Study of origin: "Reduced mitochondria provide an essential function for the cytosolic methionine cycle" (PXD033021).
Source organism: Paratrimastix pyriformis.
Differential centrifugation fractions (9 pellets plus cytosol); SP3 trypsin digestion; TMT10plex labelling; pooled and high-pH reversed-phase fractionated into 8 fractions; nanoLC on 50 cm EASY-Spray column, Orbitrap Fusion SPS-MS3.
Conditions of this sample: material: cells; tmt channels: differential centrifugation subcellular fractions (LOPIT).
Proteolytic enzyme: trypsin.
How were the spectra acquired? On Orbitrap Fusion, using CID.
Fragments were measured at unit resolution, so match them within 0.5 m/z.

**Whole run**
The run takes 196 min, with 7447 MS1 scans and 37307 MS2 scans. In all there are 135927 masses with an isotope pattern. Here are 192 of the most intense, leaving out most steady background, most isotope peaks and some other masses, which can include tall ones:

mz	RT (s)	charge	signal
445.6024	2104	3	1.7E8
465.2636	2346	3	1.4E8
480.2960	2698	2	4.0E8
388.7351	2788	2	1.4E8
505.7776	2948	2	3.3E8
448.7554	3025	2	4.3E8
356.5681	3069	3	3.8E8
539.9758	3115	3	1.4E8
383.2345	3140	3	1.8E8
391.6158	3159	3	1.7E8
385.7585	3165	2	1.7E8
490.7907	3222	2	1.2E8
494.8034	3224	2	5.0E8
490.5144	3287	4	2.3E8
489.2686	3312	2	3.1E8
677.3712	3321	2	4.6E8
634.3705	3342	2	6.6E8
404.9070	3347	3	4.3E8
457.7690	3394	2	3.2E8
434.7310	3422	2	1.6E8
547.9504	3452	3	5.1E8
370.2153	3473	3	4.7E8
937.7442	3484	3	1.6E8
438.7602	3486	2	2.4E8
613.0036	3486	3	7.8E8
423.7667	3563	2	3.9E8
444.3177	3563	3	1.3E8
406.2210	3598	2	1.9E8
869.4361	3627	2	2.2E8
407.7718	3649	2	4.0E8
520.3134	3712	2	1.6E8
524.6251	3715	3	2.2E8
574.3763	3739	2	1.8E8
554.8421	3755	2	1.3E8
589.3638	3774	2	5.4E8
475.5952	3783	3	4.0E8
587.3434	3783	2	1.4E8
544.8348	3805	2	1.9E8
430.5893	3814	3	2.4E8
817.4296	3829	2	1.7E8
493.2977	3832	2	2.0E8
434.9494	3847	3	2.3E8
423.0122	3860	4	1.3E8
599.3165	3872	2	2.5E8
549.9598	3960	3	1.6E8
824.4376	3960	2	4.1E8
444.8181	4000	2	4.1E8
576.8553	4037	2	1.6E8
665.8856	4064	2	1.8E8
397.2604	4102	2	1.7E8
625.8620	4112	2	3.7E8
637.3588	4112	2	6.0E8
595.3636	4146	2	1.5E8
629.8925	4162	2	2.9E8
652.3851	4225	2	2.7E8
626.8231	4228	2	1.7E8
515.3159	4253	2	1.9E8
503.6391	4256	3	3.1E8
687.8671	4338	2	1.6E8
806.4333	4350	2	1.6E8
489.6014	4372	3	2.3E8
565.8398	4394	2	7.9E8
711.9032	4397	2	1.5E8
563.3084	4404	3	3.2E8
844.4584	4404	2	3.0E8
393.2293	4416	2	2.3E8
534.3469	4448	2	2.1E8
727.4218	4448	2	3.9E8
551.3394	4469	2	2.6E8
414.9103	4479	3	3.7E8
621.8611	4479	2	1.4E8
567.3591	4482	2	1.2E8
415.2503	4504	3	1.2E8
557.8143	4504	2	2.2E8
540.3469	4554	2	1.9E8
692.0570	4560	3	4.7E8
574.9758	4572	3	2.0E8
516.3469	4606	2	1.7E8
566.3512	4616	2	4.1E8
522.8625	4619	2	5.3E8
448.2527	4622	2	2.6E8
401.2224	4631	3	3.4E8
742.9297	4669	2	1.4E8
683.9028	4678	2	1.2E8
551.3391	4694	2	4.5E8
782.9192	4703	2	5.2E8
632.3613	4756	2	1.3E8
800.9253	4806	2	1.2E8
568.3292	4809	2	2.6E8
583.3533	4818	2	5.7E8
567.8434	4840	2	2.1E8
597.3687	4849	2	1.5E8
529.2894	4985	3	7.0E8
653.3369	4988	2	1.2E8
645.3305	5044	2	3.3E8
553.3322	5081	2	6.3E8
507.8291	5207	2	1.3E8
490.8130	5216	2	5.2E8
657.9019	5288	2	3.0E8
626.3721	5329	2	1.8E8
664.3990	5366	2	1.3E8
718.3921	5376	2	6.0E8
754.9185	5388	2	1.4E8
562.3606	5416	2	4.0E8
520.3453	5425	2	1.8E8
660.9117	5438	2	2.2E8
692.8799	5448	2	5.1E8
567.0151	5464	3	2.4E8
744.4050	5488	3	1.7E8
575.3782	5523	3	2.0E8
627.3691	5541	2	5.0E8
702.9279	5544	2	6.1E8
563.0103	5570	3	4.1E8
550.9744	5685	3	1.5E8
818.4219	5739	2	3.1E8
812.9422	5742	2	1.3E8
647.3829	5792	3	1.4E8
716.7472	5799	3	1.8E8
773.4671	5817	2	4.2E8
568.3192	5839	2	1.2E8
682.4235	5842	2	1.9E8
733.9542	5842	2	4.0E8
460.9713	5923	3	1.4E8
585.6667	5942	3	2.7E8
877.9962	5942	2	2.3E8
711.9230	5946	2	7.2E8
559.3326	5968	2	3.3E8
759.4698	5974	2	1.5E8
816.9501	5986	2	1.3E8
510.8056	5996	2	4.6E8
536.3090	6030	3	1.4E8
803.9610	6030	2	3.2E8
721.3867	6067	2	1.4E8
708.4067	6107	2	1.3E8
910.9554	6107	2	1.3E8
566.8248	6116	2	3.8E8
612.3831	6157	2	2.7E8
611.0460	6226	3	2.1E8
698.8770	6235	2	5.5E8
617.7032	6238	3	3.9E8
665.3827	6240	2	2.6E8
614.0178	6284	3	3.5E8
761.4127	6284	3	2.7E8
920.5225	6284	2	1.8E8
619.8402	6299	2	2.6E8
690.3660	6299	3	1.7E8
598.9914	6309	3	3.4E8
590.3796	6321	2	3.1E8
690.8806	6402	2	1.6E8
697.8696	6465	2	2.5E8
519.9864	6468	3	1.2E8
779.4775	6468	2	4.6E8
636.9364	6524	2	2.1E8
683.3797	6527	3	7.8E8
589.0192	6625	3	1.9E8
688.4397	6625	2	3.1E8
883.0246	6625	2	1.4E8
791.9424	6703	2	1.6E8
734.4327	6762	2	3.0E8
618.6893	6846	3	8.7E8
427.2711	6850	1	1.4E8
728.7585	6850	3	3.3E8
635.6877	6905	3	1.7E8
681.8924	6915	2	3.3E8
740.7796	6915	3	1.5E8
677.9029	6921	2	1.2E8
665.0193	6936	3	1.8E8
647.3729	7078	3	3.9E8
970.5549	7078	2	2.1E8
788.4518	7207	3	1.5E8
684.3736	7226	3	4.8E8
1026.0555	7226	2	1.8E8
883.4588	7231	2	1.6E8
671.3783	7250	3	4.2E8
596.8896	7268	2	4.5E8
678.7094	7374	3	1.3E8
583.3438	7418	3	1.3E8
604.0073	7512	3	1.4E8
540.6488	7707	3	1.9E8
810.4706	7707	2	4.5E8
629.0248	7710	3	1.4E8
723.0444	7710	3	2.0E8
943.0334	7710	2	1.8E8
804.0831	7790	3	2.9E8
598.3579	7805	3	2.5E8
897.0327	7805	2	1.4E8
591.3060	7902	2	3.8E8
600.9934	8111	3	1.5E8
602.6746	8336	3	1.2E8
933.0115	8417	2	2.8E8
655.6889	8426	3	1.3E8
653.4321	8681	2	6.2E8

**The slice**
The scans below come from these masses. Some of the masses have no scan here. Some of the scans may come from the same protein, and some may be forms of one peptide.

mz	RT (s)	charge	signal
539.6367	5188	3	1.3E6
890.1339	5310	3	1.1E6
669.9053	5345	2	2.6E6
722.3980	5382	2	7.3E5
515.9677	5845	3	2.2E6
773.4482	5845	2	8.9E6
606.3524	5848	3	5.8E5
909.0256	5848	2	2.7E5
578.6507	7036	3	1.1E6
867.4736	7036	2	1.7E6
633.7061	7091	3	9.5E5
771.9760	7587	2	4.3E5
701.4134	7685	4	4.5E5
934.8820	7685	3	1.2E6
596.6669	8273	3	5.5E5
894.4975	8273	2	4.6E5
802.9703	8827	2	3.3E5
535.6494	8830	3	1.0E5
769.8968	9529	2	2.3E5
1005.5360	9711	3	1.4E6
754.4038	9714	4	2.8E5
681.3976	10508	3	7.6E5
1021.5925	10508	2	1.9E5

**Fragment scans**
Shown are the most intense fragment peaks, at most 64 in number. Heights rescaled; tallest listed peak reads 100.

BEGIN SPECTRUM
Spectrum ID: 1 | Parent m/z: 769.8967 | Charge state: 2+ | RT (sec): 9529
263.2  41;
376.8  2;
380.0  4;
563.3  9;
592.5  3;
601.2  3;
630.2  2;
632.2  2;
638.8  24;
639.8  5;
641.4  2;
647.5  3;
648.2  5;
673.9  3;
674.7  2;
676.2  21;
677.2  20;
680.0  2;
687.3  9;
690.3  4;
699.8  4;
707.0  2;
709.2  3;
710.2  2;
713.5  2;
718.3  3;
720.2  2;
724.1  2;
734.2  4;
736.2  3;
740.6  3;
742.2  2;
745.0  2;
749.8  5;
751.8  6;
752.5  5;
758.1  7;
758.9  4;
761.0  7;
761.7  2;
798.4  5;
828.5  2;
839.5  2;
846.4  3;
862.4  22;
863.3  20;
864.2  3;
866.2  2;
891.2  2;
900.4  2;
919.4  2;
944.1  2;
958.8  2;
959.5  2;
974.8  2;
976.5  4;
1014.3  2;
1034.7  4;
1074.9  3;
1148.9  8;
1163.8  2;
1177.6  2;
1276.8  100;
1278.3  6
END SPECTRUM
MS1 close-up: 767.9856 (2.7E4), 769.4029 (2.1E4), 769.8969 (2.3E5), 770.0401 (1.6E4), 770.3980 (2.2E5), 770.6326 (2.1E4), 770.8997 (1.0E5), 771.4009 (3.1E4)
Top candidate: (+229.16)-GLYIWGDNQPF
Match probability: 99%
From: Ubiquitin-like domain-containing protein (PAPYR_3187, A0ABQ8UMZ7)
Matched peaks: 263.2 -> y2, 563.3 -> b3, 676.2 -> b4, 846.4 -> y7-NH3, 862.4 -> b5, 919.4 -> b6, 959.5 -> y8-NH3, 976.5 -> y8, 1034.7 -> b7, 1148.9 -> b8, 1276.8 -> b9

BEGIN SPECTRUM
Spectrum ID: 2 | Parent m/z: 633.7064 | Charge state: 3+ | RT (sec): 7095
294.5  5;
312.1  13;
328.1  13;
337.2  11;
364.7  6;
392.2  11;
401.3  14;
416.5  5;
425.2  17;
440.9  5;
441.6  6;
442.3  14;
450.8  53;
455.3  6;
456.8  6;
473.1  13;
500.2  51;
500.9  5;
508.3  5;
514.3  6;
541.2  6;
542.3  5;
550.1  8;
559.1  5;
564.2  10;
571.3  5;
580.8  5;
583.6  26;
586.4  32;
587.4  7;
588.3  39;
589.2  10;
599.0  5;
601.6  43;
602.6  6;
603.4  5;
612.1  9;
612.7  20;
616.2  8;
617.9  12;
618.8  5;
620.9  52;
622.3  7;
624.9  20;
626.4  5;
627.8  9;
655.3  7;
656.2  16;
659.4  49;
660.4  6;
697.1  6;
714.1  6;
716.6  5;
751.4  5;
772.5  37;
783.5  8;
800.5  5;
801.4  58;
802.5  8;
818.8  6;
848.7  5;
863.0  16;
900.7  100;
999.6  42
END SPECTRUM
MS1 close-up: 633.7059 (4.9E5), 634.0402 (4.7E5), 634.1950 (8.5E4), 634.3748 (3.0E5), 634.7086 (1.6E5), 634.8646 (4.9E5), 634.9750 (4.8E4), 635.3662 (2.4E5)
Top candidate: (+229.16)-SVGLSQVVQLAYLHR
Match probability: 99%
From: Tryptophanase (PAPYR_1484, A0ABQ8UYJ3)
Matched peaks: 312.1 -> y2, 337.2 -> b5²⁺, 401.3 -> b6²⁺, 425.2 -> y3, 450.8 -> y7²⁺ or b7²⁺, 455.3 -> b3-H2O, 500.2 -> y8²⁺ or b8²⁺, 550.1 -> y9²⁺, 564.2 -> b9²⁺, 571.3 -> y4-NH3, 586.4 -> b4, 587.4 -> b4 iso1, 588.3 -> y4, 589.2 -> y4 iso1, 612.1 -> b10-H2O²⁺, 620.9 -> b10²⁺, 627.8 -> p-H2O³⁺, 659.4 -> y5, 660.4 -> y5 iso1, 714.1 -> y12²⁺, 772.5 -> y6, 801.4 -> b6, 802.5 -> b6 iso1, 863.0 -> b14²⁺, 900.7 -> b7 or y7, 999.6 -> b8 or y8

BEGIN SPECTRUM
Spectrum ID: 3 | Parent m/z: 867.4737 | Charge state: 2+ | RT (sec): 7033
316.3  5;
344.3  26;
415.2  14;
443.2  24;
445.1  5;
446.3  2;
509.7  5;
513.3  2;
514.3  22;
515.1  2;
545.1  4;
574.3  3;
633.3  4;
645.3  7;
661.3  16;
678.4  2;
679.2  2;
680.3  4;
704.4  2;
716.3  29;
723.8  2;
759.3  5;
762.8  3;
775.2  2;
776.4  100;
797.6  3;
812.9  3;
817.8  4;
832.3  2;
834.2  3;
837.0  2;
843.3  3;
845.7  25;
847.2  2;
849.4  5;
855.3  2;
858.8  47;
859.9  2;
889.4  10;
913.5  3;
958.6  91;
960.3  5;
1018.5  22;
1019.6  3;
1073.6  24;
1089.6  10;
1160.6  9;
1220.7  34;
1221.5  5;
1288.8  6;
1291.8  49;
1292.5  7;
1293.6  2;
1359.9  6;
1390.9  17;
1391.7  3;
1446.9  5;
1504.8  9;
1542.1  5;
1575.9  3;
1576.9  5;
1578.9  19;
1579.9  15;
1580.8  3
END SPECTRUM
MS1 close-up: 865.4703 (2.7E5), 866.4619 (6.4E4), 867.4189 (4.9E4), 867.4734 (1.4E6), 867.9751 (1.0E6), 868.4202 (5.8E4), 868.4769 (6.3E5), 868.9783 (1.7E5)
Top candidate: (+229.16)-NVAFDIEAAQASLR
Match probability: 99%
From: Apoptosis antagonizing transcription factor (PAPYR_9631, A0ABQ8U7U8)
Matched peaks: 316.3 -> a1, 344.3 -> b1, 415.2 -> a2, 443.2 -> b2, 514.3 -> b3, 574.3 -> y5, 633.3 -> a4, 645.3 -> y6, 661.3 -> b4, 716.3 -> y7, 759.3 -> b5-NH3, 776.4 -> b5, 845.7 -> y8, 858.8 -> p-H2O²⁺, 889.4 -> b6, 958.6 -> y9, 1018.5 -> b7, 1019.6 -> b7 iso1, 1073.6 -> y10, 1089.6 -> b8, 1160.6 -> b9, 1220.7 -> y11, 1288.8 -> b10, 1291.8 -> y12, 1359.9 -> b11, 1390.9 -> y13, 1391.7 -> y13 iso1, 1446.9 -> b12, 1542.1 -> b13-H2O

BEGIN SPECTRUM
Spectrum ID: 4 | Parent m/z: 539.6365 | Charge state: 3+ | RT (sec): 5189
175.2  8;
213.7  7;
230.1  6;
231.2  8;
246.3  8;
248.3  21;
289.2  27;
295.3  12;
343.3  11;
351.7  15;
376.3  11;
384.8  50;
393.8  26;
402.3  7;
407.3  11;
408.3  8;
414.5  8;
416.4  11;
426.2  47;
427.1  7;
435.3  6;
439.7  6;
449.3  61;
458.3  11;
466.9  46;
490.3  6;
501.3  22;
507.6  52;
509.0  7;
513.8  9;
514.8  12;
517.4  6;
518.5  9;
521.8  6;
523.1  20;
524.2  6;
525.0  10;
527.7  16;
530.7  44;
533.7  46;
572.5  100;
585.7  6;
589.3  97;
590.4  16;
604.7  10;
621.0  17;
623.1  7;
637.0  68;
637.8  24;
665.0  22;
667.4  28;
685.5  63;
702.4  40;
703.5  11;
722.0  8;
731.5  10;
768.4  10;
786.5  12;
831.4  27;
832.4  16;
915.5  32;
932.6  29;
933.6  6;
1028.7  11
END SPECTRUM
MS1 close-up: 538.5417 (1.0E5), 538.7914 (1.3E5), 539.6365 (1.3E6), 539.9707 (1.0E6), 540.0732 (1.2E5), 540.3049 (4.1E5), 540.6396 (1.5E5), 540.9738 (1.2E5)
Top candidate: (+229.16)-TVAAITELYHNR
Match probability: 99%
From: Tryptophanase (PAPYR_1484, A0ABQ8UYJ3)
Matched peaks: 175.2 -> y1, 213.7 -> y3²⁺, 289.2 -> y2, 295.3 -> y4²⁺, 351.7 -> y5²⁺, 384.8 -> b6-H2O²⁺, 393.8 -> b6²⁺, 402.3 -> a2, 407.3 -> y6-H2O²⁺, 416.4 -> y6²⁺, 426.2 -> y3, 427.1 -> y3 iso1, 449.3 -> b7-H2O²⁺, 466.9 -> y7²⁺, 501.3 -> b3, 533.7 -> p-H2O³⁺, 572.5 -> b4, 589.3 -> y4, 590.4 -> y4 iso1, 665.0 -> b10²⁺, 667.4 -> b5-H2O, 685.5 -> b5, 702.4 -> y5, 703.5 -> y5 iso1, 722.0 -> b11²⁺, 786.5 -> b6, 831.4 -> y6, 832.4 -> y6 iso1, 915.5 -> b7, 932.6 -> y7, 933.6 -> y7 iso1, 1028.7 -> b8

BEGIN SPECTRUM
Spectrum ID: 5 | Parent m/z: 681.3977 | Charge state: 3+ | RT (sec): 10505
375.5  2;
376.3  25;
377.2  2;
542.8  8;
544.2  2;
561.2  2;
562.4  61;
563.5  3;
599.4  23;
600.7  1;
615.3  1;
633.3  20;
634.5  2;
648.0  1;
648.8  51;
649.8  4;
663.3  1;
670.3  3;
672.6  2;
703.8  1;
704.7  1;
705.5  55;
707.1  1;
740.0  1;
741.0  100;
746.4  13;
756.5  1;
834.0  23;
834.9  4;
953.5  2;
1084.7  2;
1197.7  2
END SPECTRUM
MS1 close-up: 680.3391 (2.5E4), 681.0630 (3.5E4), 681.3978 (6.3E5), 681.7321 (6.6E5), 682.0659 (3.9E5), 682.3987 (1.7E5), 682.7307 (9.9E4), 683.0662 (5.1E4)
Top candidate: (+229.16)-VDPTDPVMLVLAWK(+229.16)
Match probability: 99%
From: Defective in cullin neddylation protein (PAPYR_8593, A0ABQ8UFR0)
Matched peaks: 376.3 -> y1, 377.2 -> y1 iso1, 542.8 -> b8²⁺, 562.4 -> y2, 563.5 -> y2 iso1, 599.4 -> b9²⁺, 633.3 -> y3, 634.5 -> y3 iso1, 648.8 -> b10²⁺, 705.5 -> b11²⁺, 741.0 -> b12²⁺, 746.4 -> y4, 834.0 -> b13²⁺, 953.5 -> b7

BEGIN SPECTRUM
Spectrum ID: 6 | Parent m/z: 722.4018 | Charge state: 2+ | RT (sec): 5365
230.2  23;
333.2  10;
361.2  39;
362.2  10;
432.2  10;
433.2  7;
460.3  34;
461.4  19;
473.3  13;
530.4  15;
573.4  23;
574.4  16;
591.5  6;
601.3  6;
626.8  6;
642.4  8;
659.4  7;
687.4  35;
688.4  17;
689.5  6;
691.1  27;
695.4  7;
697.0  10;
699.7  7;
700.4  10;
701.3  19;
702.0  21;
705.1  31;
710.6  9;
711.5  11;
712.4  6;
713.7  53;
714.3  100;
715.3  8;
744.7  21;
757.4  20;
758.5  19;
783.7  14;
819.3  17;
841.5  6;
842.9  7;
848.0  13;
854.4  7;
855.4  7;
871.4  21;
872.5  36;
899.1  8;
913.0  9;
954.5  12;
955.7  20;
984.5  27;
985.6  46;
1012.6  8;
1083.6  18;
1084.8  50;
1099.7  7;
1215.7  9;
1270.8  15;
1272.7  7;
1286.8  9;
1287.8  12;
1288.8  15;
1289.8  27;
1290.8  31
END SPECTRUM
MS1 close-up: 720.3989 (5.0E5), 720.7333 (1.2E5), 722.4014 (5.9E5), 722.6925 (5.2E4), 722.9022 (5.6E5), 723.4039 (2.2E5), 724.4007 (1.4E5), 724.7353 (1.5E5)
Top candidate: (+229.16)-MVLNGPLGSGNR
Match probability: 99%
From: Apoptosis antagonizing transcription factor (PAPYR_9631, A0ABQ8U7U8)
Matched peaks: 333.2 -> a1, 361.2 -> b1, 362.2 -> b1 iso1, 432.2 -> a2, 433.2 -> y4, 460.3 -> b2, 473.3 -> y5-NH3, 573.4 -> b3, 659.4 -> a4, 687.4 -> b4, 688.4 -> b4 iso1, 700.4 -> y7, 713.7 -> p-H2O²⁺, 714.3 -> p-NH3²⁺, 757.4 -> y8, 841.5 -> b6, 854.4 -> y9-NH3, 871.4 -> y9, 954.5 -> b7, 984.5 -> y10, 1083.6 -> y11

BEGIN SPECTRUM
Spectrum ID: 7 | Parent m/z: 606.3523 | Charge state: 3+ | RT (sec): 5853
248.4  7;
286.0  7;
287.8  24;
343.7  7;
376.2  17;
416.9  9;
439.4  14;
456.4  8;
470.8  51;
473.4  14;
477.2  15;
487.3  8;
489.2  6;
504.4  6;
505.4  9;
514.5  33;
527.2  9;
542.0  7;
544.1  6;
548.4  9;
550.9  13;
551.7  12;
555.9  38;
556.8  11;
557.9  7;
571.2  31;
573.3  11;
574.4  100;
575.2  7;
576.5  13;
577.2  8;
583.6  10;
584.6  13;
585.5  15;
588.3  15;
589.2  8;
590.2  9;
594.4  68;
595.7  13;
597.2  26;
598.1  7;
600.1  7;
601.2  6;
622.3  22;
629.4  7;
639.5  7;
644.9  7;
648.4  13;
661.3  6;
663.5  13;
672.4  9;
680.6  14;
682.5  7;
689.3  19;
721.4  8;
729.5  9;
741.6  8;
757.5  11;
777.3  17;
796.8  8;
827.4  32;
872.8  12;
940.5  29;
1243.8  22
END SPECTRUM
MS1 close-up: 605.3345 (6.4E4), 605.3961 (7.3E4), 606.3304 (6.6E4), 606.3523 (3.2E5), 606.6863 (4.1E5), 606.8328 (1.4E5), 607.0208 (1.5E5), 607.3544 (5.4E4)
Top candidate: (+229.16)-LLENQISTDPTK(+229.16)
Match probability: 99%
From: Uncharacterized protein (PAPYR_6587, A0ABQ8UER5)
Matched peaks: 287.8 -> y3²⁺, 376.2 -> y1, 439.4 -> y6²⁺, 456.4 -> b2, 470.8 -> b6²⁺, 477.2 -> y2, 505.4 -> b7-H2O²⁺, 514.5 -> b7²⁺, 550.9 -> y8-H2O²⁺, 555.9 -> b8-H2O²⁺, 574.4 -> y3, 575.2 -> y3 iso1, 585.5 -> b3, 622.3 -> b9²⁺, 672.4 -> y10-H2O²⁺ or y4-NH3, 689.3 -> y4, 721.4 -> b11²⁺, 827.4 -> b5, 940.5 -> b6

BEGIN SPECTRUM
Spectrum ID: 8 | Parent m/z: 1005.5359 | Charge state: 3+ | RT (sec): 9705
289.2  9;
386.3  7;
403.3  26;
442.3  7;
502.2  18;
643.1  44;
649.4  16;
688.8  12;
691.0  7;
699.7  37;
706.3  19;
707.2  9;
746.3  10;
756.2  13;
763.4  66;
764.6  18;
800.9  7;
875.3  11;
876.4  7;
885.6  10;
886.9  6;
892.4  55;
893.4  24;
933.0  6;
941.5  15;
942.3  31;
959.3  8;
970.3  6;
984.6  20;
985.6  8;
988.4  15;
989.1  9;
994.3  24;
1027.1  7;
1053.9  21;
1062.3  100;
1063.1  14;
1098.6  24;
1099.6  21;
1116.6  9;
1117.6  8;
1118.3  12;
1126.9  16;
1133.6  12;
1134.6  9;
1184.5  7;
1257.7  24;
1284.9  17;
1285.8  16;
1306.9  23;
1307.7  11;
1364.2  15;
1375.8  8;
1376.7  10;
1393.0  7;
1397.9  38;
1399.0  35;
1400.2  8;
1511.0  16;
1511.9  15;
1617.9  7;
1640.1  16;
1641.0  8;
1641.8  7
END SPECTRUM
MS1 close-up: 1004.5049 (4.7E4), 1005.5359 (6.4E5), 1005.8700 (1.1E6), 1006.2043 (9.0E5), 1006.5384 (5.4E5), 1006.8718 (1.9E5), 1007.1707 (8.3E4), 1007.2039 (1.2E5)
Top candidate: (+229.16)-VLLNTDVNWILENQQIEGGFVNGGR
Match probability: 99%
From: Tryptophanase (PAPYR_1484, A0ABQ8UYJ3)
Matched peaks: 289.2 -> y3, 386.3 -> y4-NH3, 403.3 -> y4, 442.3 -> b2, 502.2 -> y5, 643.1 -> b9²⁺, 649.4 -> y6, 688.8 -> y13²⁺, 699.7 -> b10²⁺, 706.3 -> y7, 707.2 -> y7 iso1, 746.3 -> y8-NH3, 756.2 -> b11²⁺, 763.4 -> y8, 885.6 -> b6, 892.4 -> y9, 893.4 -> y9 iso1, 941.5 -> b14²⁺, 959.3 -> y17²⁺, 984.6 -> b7, 985.6 -> b7 iso1, 1062.3 -> b16²⁺, 1098.6 -> b8, 1099.6 -> b8 iso1, 1116.6 -> y11-NH3, 1126.9 -> b17²⁺, 1133.6 -> y11, 1134.6 -> y11 iso1, 1284.9 -> b9, 1285.8 -> b9 iso1, 1306.9 -> b21²⁺, 1364.2 -> b22²⁺, 1375.8 -> y13, 1397.9 -> b10, 1399.0 -> b10 iso1, 1511.0 -> b11, 1511.9 -> b11 iso1, 1617.9 -> y15, 1640.1 -> b12, 1641.0 -> b12 iso1

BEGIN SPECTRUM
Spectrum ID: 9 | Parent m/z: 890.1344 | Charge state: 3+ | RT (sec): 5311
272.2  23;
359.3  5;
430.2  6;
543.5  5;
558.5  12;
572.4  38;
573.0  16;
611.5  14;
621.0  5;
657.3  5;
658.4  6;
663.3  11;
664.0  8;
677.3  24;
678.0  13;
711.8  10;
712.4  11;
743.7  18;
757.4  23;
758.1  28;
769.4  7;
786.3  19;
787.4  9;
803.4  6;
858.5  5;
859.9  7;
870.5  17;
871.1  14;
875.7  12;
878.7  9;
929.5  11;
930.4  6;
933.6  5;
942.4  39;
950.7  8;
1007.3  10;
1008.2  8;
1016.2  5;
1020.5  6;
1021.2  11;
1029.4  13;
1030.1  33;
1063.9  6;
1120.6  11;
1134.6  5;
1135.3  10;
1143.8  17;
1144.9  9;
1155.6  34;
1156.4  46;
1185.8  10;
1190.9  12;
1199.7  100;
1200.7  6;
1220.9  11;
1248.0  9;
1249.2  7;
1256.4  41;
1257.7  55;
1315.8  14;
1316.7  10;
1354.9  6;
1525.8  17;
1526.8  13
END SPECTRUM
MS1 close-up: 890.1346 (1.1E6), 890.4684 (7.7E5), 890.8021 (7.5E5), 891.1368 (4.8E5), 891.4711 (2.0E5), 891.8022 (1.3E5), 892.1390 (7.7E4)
Top candidate: (+229.16)-EALNEK(+229.16)PIC(+57.02)PEC(+57.02)GTPIEPR
Match probability: 99%
From: Ubiquitin-like domain-containing protein (PAPYR_3187, A0ABQ8UMZ7)
Matched peaks: 272.2 -> y2, 359.3 -> b1, 430.2 -> b2, 543.5 -> b3, 572.4 -> b6²⁺, 611.5 -> y5, 621.0 -> b7²⁺, 657.3 -> b4, 658.4 -> y11²⁺, 712.4 -> y6, 757.4 -> b9²⁺, 786.3 -> b5, 787.4 -> b5 iso1, 870.5 -> b11²⁺, 929.5 -> y8, 930.4 -> y8 iso1, 942.4 -> y14²⁺, 950.7 -> b12²⁺, 1063.9 -> y16²⁺, 1134.6 -> b16²⁺, 1143.8 -> b6, 1144.9 -> b6 iso1, 1155.6 -> y10 or y18²⁺, 1248.0 -> b18²⁺, 1315.8 -> y11, 1316.7 -> y11 iso1, 1525.8 -> y13, 1526.8 -> y13 iso1

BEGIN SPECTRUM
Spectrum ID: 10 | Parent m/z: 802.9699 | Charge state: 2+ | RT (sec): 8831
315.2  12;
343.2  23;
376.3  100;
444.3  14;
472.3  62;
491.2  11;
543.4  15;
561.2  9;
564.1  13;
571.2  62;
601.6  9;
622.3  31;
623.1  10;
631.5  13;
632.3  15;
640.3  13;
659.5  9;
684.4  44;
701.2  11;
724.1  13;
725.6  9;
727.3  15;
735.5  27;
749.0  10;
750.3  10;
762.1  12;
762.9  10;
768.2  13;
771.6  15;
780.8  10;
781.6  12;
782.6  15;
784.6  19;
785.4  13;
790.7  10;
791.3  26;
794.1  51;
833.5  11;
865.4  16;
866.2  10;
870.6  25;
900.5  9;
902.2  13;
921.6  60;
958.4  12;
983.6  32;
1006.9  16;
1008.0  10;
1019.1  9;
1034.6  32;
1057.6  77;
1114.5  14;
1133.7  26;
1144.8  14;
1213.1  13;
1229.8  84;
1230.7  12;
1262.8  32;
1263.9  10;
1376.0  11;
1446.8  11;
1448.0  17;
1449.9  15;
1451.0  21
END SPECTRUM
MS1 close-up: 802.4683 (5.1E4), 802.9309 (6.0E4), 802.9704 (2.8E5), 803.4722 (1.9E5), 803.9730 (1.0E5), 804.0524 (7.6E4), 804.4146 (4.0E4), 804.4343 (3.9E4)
Top candidate: (+229.16)-LEVIDAIMDK(+229.16)
Match probability: 99%
From: Uncharacterized protein (PAPYR_6587, A0ABQ8UER5)
Matched peaks: 315.2 -> a1, 343.2 -> b1, 376.3 -> y1, 444.3 -> a2, 472.3 -> b2, 491.2 -> y2, 543.4 -> a3, 571.2 -> b3, 622.3 -> y3, 623.1 -> y3 iso1, 684.4 -> b4, 735.5 -> y4, 781.6 -> b5-H2O, 794.1 -> p-H2O²⁺, 870.6 -> b6, 921.6 -> y6, 983.6 -> b7, 1034.6 -> y7, 1114.5 -> b8, 1133.7 -> y8, 1229.8 -> b9, 1230.7 -> b9 iso1, 1262.8 -> y9, 1263.9 -> y9 iso1

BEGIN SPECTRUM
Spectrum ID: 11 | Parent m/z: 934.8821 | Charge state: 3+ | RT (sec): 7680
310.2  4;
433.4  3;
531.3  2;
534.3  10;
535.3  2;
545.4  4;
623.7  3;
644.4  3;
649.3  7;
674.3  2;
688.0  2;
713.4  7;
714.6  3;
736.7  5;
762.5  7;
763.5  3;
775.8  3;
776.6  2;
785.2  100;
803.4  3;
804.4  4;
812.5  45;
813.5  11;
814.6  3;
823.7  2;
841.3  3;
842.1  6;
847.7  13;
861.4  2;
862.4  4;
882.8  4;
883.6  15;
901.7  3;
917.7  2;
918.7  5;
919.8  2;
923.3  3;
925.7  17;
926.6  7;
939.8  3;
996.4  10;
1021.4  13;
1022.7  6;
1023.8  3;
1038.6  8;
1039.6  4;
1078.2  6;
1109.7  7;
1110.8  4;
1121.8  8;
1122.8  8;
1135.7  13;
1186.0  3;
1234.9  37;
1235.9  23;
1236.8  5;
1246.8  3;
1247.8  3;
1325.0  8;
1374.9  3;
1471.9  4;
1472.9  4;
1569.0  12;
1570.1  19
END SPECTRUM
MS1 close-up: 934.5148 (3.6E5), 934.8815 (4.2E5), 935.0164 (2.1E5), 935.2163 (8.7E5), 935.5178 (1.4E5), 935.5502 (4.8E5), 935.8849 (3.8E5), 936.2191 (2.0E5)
Top candidate: (+229.16)-LAQNGVPIVLPPGAHAIYIDTGK(+229.16)
Match probability: 99%
From: Tryptophanase (PAPYR_1484, A0ABQ8UYJ3)
Matched peaks: 433.4 -> y2, 534.3 -> y3, 535.3 -> y3 iso1, 649.3 -> y4, 688.0 -> y11²⁺, 713.4 -> b5, 736.7 -> y12²⁺, 762.5 -> y5, 763.5 -> y5 iso1, 785.2 -> y13²⁺, 812.5 -> b6, 813.5 -> b6 iso1, 847.7 -> b15²⁺, 925.7 -> y6, 926.6 -> y6 iso1, 939.8 -> b17²⁺, 996.4 -> y17²⁺, 1021.4 -> b18²⁺, 1038.6 -> y7, 1039.6 -> y7 iso1, 1109.7 -> y8, 1110.8 -> y8 iso1, 1121.8 -> b9, 1234.9 -> b10, 1235.9 -> b10 iso1, 1246.8 -> y9, 1374.9 -> y11, 1471.9 -> y12, 1472.9 -> y12 iso1, 1569.0 -> y13

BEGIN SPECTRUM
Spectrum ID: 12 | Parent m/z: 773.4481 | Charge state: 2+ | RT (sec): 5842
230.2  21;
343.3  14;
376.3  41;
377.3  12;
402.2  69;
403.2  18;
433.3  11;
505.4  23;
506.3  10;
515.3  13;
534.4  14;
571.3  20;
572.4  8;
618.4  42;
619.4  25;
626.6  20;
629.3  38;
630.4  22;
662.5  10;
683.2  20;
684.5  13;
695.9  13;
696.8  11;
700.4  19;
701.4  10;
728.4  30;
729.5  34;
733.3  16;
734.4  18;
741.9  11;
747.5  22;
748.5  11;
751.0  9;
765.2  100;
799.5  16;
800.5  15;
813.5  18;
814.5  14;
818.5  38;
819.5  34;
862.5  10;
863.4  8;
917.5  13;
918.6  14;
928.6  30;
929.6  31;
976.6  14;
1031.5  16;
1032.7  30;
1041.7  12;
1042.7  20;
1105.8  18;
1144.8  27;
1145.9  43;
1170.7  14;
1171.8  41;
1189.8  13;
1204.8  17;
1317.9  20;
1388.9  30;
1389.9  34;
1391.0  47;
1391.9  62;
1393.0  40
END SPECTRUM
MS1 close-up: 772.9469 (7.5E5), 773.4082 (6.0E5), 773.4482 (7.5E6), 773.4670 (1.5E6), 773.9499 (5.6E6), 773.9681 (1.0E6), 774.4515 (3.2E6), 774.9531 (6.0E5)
Top candidate: (+229.16)-GDINVAELEK(+229.16)
Match probability: 99%
From: Tryptophanase (PAPYR_1484, A0ABQ8UYJ3)
Matched peaks: 376.3 -> y1, 377.3 -> y1 iso1, 402.2 -> b2, 403.2 -> b2 iso1, 505.4 -> y2, 506.3 -> y2 iso1, 515.3 -> b3, 618.4 -> y3, 629.3 -> b4, 728.4 -> b5, 747.5 -> y4, 748.5 -> y4 iso1, 799.5 -> b6, 818.5 -> y5, 917.5 -> y6, 928.6 -> b7, 1031.5 -> y7, 1041.7 -> b8, 1144.8 -> y8, 1170.7 -> b9

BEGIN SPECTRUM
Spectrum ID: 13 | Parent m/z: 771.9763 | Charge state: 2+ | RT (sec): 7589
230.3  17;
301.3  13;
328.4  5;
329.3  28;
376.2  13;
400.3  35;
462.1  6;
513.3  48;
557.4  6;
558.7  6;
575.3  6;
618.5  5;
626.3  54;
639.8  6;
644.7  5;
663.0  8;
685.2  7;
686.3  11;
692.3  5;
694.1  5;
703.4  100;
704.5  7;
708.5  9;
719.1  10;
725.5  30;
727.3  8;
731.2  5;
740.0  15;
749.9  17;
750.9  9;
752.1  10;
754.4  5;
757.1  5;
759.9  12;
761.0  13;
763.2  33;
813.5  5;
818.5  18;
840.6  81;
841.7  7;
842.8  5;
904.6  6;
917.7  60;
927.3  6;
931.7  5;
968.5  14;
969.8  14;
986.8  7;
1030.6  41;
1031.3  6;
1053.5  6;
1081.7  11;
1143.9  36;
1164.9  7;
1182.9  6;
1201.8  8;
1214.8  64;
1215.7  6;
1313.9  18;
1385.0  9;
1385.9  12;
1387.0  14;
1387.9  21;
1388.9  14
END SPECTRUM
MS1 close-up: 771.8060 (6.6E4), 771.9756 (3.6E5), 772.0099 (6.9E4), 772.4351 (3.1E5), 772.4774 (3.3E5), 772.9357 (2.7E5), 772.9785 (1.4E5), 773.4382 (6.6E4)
Top candidate: (+229.16)-VALIVDQITVSR
Match probability: 99%
From: Uncharacterized protein (PAPYR_6587, A0ABQ8UER5)
Matched peaks: 301.3 -> a1, 329.3 -> b1, 400.3 -> b2, 462.1 -> y4, 513.3 -> b3, 557.4 -> y5-H2O, 575.3 -> y5, 626.3 -> b4, 686.3 -> y6-NH3, 703.4 -> y6, 704.5 -> y6 iso1, 725.5 -> b5, 763.2 -> p-H2O²⁺, 818.5 -> y7, 840.6 -> b6, 841.7 -> b6 iso1, 917.7 -> y8, 968.5 -> b7, 1030.6 -> y9, 1081.7 -> b8, 1143.9 -> y10, 1164.9 -> b9-H2O, 1182.9 -> b9, 1214.8 -> y11, 1215.7 -> y11 iso1

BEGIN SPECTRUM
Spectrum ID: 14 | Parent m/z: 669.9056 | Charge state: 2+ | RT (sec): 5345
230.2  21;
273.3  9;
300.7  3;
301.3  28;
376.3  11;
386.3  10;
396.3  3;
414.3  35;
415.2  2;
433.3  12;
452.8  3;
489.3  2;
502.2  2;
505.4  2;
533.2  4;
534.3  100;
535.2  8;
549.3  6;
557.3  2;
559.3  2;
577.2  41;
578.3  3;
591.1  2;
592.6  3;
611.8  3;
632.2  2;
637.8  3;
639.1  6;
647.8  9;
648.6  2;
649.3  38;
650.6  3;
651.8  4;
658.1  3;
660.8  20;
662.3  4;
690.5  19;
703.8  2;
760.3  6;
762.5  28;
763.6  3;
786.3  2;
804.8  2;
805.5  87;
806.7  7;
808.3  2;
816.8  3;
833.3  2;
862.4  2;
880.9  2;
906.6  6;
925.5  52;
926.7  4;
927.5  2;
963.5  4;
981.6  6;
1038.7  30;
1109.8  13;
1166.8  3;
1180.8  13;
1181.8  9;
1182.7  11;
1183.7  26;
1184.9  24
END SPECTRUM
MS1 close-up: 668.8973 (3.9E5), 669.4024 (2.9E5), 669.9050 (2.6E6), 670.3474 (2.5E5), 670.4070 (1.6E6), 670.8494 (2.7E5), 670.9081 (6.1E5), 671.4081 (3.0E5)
Against scan 11, this peptide measures about 1463.83 Da lighter. The peaks in common include that scan's y2, y3, y4, y5, y6 and y7.
Top candidate: (+229.16)-AIYIDTGK(+229.16)
Match probability: 99%
From: Tryptophanase (PAPYR_1484, A0ABQ8UYJ3)
Matched peaks: 273.3 -> a1, 301.3 -> b1, 376.3 -> y1, 386.3 -> a2, 396.3 -> b2-H2O, 414.3 -> b2, 433.3 -> y2, 534.3 -> y3, 535.2 -> y3 iso1, 549.3 -> a3, 559.3 -> b3-H2O, 577.2 -> b3, 578.3 -> b3 iso1, 649.3 -> y4, 660.8 -> p-H2O²⁺, 690.5 -> b4, 762.5 -> y5, 763.6 -> y5 iso1, 805.5 -> b5, 906.6 -> b6, 925.5 -> y6, 926.7 -> y6 iso1, 963.5 -> b7, 1038.7 -> y7

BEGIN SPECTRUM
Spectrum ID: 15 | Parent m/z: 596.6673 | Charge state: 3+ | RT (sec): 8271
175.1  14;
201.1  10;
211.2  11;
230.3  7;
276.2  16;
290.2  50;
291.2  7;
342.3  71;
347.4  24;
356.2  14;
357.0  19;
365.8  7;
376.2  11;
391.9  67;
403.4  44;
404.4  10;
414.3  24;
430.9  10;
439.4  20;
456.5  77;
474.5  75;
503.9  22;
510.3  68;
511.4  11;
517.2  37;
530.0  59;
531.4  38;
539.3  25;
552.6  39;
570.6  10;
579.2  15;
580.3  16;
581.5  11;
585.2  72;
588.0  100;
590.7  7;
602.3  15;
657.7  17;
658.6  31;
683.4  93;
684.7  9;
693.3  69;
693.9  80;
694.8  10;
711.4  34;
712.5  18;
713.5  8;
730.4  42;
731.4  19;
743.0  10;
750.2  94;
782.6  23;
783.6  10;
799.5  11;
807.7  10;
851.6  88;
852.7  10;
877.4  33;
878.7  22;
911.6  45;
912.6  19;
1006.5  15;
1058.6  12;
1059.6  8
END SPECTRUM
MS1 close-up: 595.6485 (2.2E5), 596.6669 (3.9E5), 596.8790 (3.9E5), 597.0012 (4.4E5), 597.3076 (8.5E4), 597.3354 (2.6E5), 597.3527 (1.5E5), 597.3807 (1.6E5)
Top candidate: (+229.16)-ALPSLAEFQQALDR
Match probability: 99%
From: Ubiquitin-like domain-containing protein (PAPYR_3187, A0ABQ8UMZ7)
Matched peaks: 175.1 -> y1, 290.2 -> y2, 365.8 -> y6²⁺, 403.4 -> y3, 404.4 -> y3 iso1, 414.3 -> b2, 439.4 -> y7²⁺, 456.5 -> b7²⁺, 474.5 -> y4, 503.9 -> y8²⁺, 530.0 -> b8²⁺, 539.3 -> y9²⁺, 580.3 -> b4-H2O, 590.7 -> p-H2O³⁺, 602.3 -> y5, 693.3 -> b11²⁺, 711.4 -> b5, 712.5 -> b5 iso1, 730.4 -> y6, 731.4 -> y6 iso1, 750.2 -> b12²⁺, 782.6 -> b6, 783.6 -> b6 iso1, 807.7 -> b13²⁺, 877.4 -> y7, 911.6 -> b7, 912.6 -> b7 iso1, 1006.5 -> y8, 1058.6 -> b8, 1059.6 -> b8 iso1

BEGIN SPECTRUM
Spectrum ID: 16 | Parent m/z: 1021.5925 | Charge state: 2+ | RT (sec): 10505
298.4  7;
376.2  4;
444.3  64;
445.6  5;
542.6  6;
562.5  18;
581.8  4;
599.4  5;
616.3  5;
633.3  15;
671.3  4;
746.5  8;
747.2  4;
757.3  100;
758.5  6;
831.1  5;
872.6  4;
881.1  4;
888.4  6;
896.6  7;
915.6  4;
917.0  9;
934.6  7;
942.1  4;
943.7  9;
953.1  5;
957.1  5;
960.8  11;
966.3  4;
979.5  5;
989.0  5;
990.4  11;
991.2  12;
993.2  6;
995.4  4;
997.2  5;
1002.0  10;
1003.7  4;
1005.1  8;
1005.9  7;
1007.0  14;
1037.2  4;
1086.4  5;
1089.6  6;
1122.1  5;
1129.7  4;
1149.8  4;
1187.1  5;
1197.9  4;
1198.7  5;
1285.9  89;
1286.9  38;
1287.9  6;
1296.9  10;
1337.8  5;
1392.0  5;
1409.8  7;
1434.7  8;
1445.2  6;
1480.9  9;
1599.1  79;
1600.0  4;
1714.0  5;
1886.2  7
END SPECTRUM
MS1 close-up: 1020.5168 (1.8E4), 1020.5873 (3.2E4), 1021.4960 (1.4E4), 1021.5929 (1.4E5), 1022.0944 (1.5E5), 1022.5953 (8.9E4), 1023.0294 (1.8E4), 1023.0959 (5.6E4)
Same neutral mass as scan 5, at another charge and at about the same time. Shared peaks include scan 5's y1, y2, y3 and y4.
Top candidate: (+229.16)-VDPTDPVMLVLAWK(+229.16)
Match probability: 99%
From: Defective in cullin neddylation protein (PAPYR_8593, A0ABQ8UFR0)
Matched peaks: 376.2 -> y1, 444.3 -> b2, 562.5 -> y2, 633.3 -> y3, 746.5 -> y4, 757.3 -> b5, 758.5 -> b5 iso1, 1089.6 -> y7, 1197.9 -> b9, 1285.9 -> y9, 1286.9 -> y9 iso1, 1296.9 -> b10, 1392.0 -> b11-H2O, 1409.8 -> b11, 1480.9 -> b12, 1599.1 -> y12, 1600.0 -> y12 iso1, 1714.0 -> y13

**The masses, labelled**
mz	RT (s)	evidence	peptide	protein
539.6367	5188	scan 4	(+229.16)-TVAAITELYHNR	Tryptophanase (A0ABQ8UYJ3)
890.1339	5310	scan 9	(+229.16)-EALNEK(+229.16)PIC(+57.02)PEC(+57.02)GTPIEPR	Ubiquitin-like domain-containing protein (A0ABQ8UMZ7)
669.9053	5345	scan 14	(+229.16)-AIYIDTGK(+229.16)	Tryptophanase (A0ABQ8UYJ3)
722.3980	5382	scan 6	(+229.16)-MVLNGPLGSGNR	Apoptosis antagonizing transcription factor (A0ABQ8U7U8)
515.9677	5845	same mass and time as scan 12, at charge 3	(+229.16)-GDINVAELEK(+229.16)	Tryptophanase (A0ABQ8UYJ3)
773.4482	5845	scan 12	(+229.16)-GDINVAELEK(+229.16)	Tryptophanase (A0ABQ8UYJ3)
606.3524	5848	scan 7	(+229.16)-LLENQISTDPTK(+229.16)	Uncharacterized protein (A0ABQ8UER5)
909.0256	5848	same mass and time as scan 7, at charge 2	(+229.16)-LLENQISTDPTK(+229.16)	Uncharacterized protein (A0ABQ8UER5)
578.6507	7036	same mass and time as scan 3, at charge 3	(+229.16)-NVAFDIEAAQASLR	Apoptosis antagonizing transcription factor (A0ABQ8U7U8)
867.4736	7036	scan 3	(+229.16)-NVAFDIEAAQASLR	Apoptosis antagonizing transcription factor (A0ABQ8U7U8)
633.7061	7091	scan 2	(+229.16)-SVGLSQVVQLAYLHR	Tryptophanase (A0ABQ8UYJ3)
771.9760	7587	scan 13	(+229.16)-VALIVDQITVSR	Uncharacterized protein (A0ABQ8UER5)
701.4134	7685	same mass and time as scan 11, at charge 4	(+229.16)-LAQNGVPIVLPPGAHAIYIDTGK(+229.16)	Tryptophanase (A0ABQ8UYJ3)
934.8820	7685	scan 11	(+229.16)-LAQNGVPIVLPPGAHAIYIDTGK(+229.16)	Tryptophanase (A0ABQ8UYJ3)
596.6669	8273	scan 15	(+229.16)-ALPSLAEFQQALDR	Ubiquitin-like domain-containing protein (A0ABQ8UMZ7)
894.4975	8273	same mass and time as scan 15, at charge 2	(+229.16)-ALPSLAEFQQALDR	Ubiquitin-like domain-containing protein (A0ABQ8UMZ7)
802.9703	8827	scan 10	(+229.16)-LEVIDAIMDK(+229.16)	Uncharacterized protein (A0ABQ8UER5)
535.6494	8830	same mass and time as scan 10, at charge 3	(+229.16)-LEVIDAIMDK(+229.16)	Uncharacterized protein (A0ABQ8UER5)
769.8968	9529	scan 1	(+229.16)-GLYIWGDNQPF	Ubiquitin-like domain-containing protein (A0ABQ8UMZ7)
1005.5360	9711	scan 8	(+229.16)-VLLNTDVNWILENQQIEGGFVNGGR	Tryptophanase (A0ABQ8UYJ3)
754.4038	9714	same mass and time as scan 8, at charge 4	(+229.16)-VLLNTDVNWILENQQIEGGFVNGGR	Tryptophanase (A0ABQ8UYJ3)
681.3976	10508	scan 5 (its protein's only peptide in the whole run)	(+229.16)-VDPTDPVMLVLAWK(+229.16)	Defective in cullin neddylation protein (A0ABQ8UFR0) (rests on one peptide)
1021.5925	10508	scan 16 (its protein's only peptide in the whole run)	(+229.16)-VDPTDPVMLVLAWK(+229.16)	Defective in cullin neddylation protein (A0ABQ8UFR0) (rests on one peptide)

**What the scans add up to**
- Scans 1, 9 and 15: 3 peptides of Ubiquitin-like domain-containing protein (PAPYR_3187, A0ABQ8UMZ7). These scans cover residues 38-56, 235-248 and 279-289 of its 435 residues.
- Scans 2, 4, 8, 11, 12 and 14: 6 peptides of Tryptophanase (PAPYR_1484, A0ABQ8UYJ3). These scans cover residues 112-136, 225-234, 384-398, 410-432 and 503-514 of its 558 residues.
- Scans 3 and 6: 2 peptides of Apoptosis antagonizing transcription factor (PAPYR_9631, A0ABQ8U7U8). These scans cover residues 138-149 and 371-384 of its 820 residues.
- Scans 7, 10 and 13: 3 peptides of Uncharacterized protein (PAPYR_6587, A0ABQ8UER5). These scans cover residues 98-109, 512-523 and 662-671 of its 835 residues.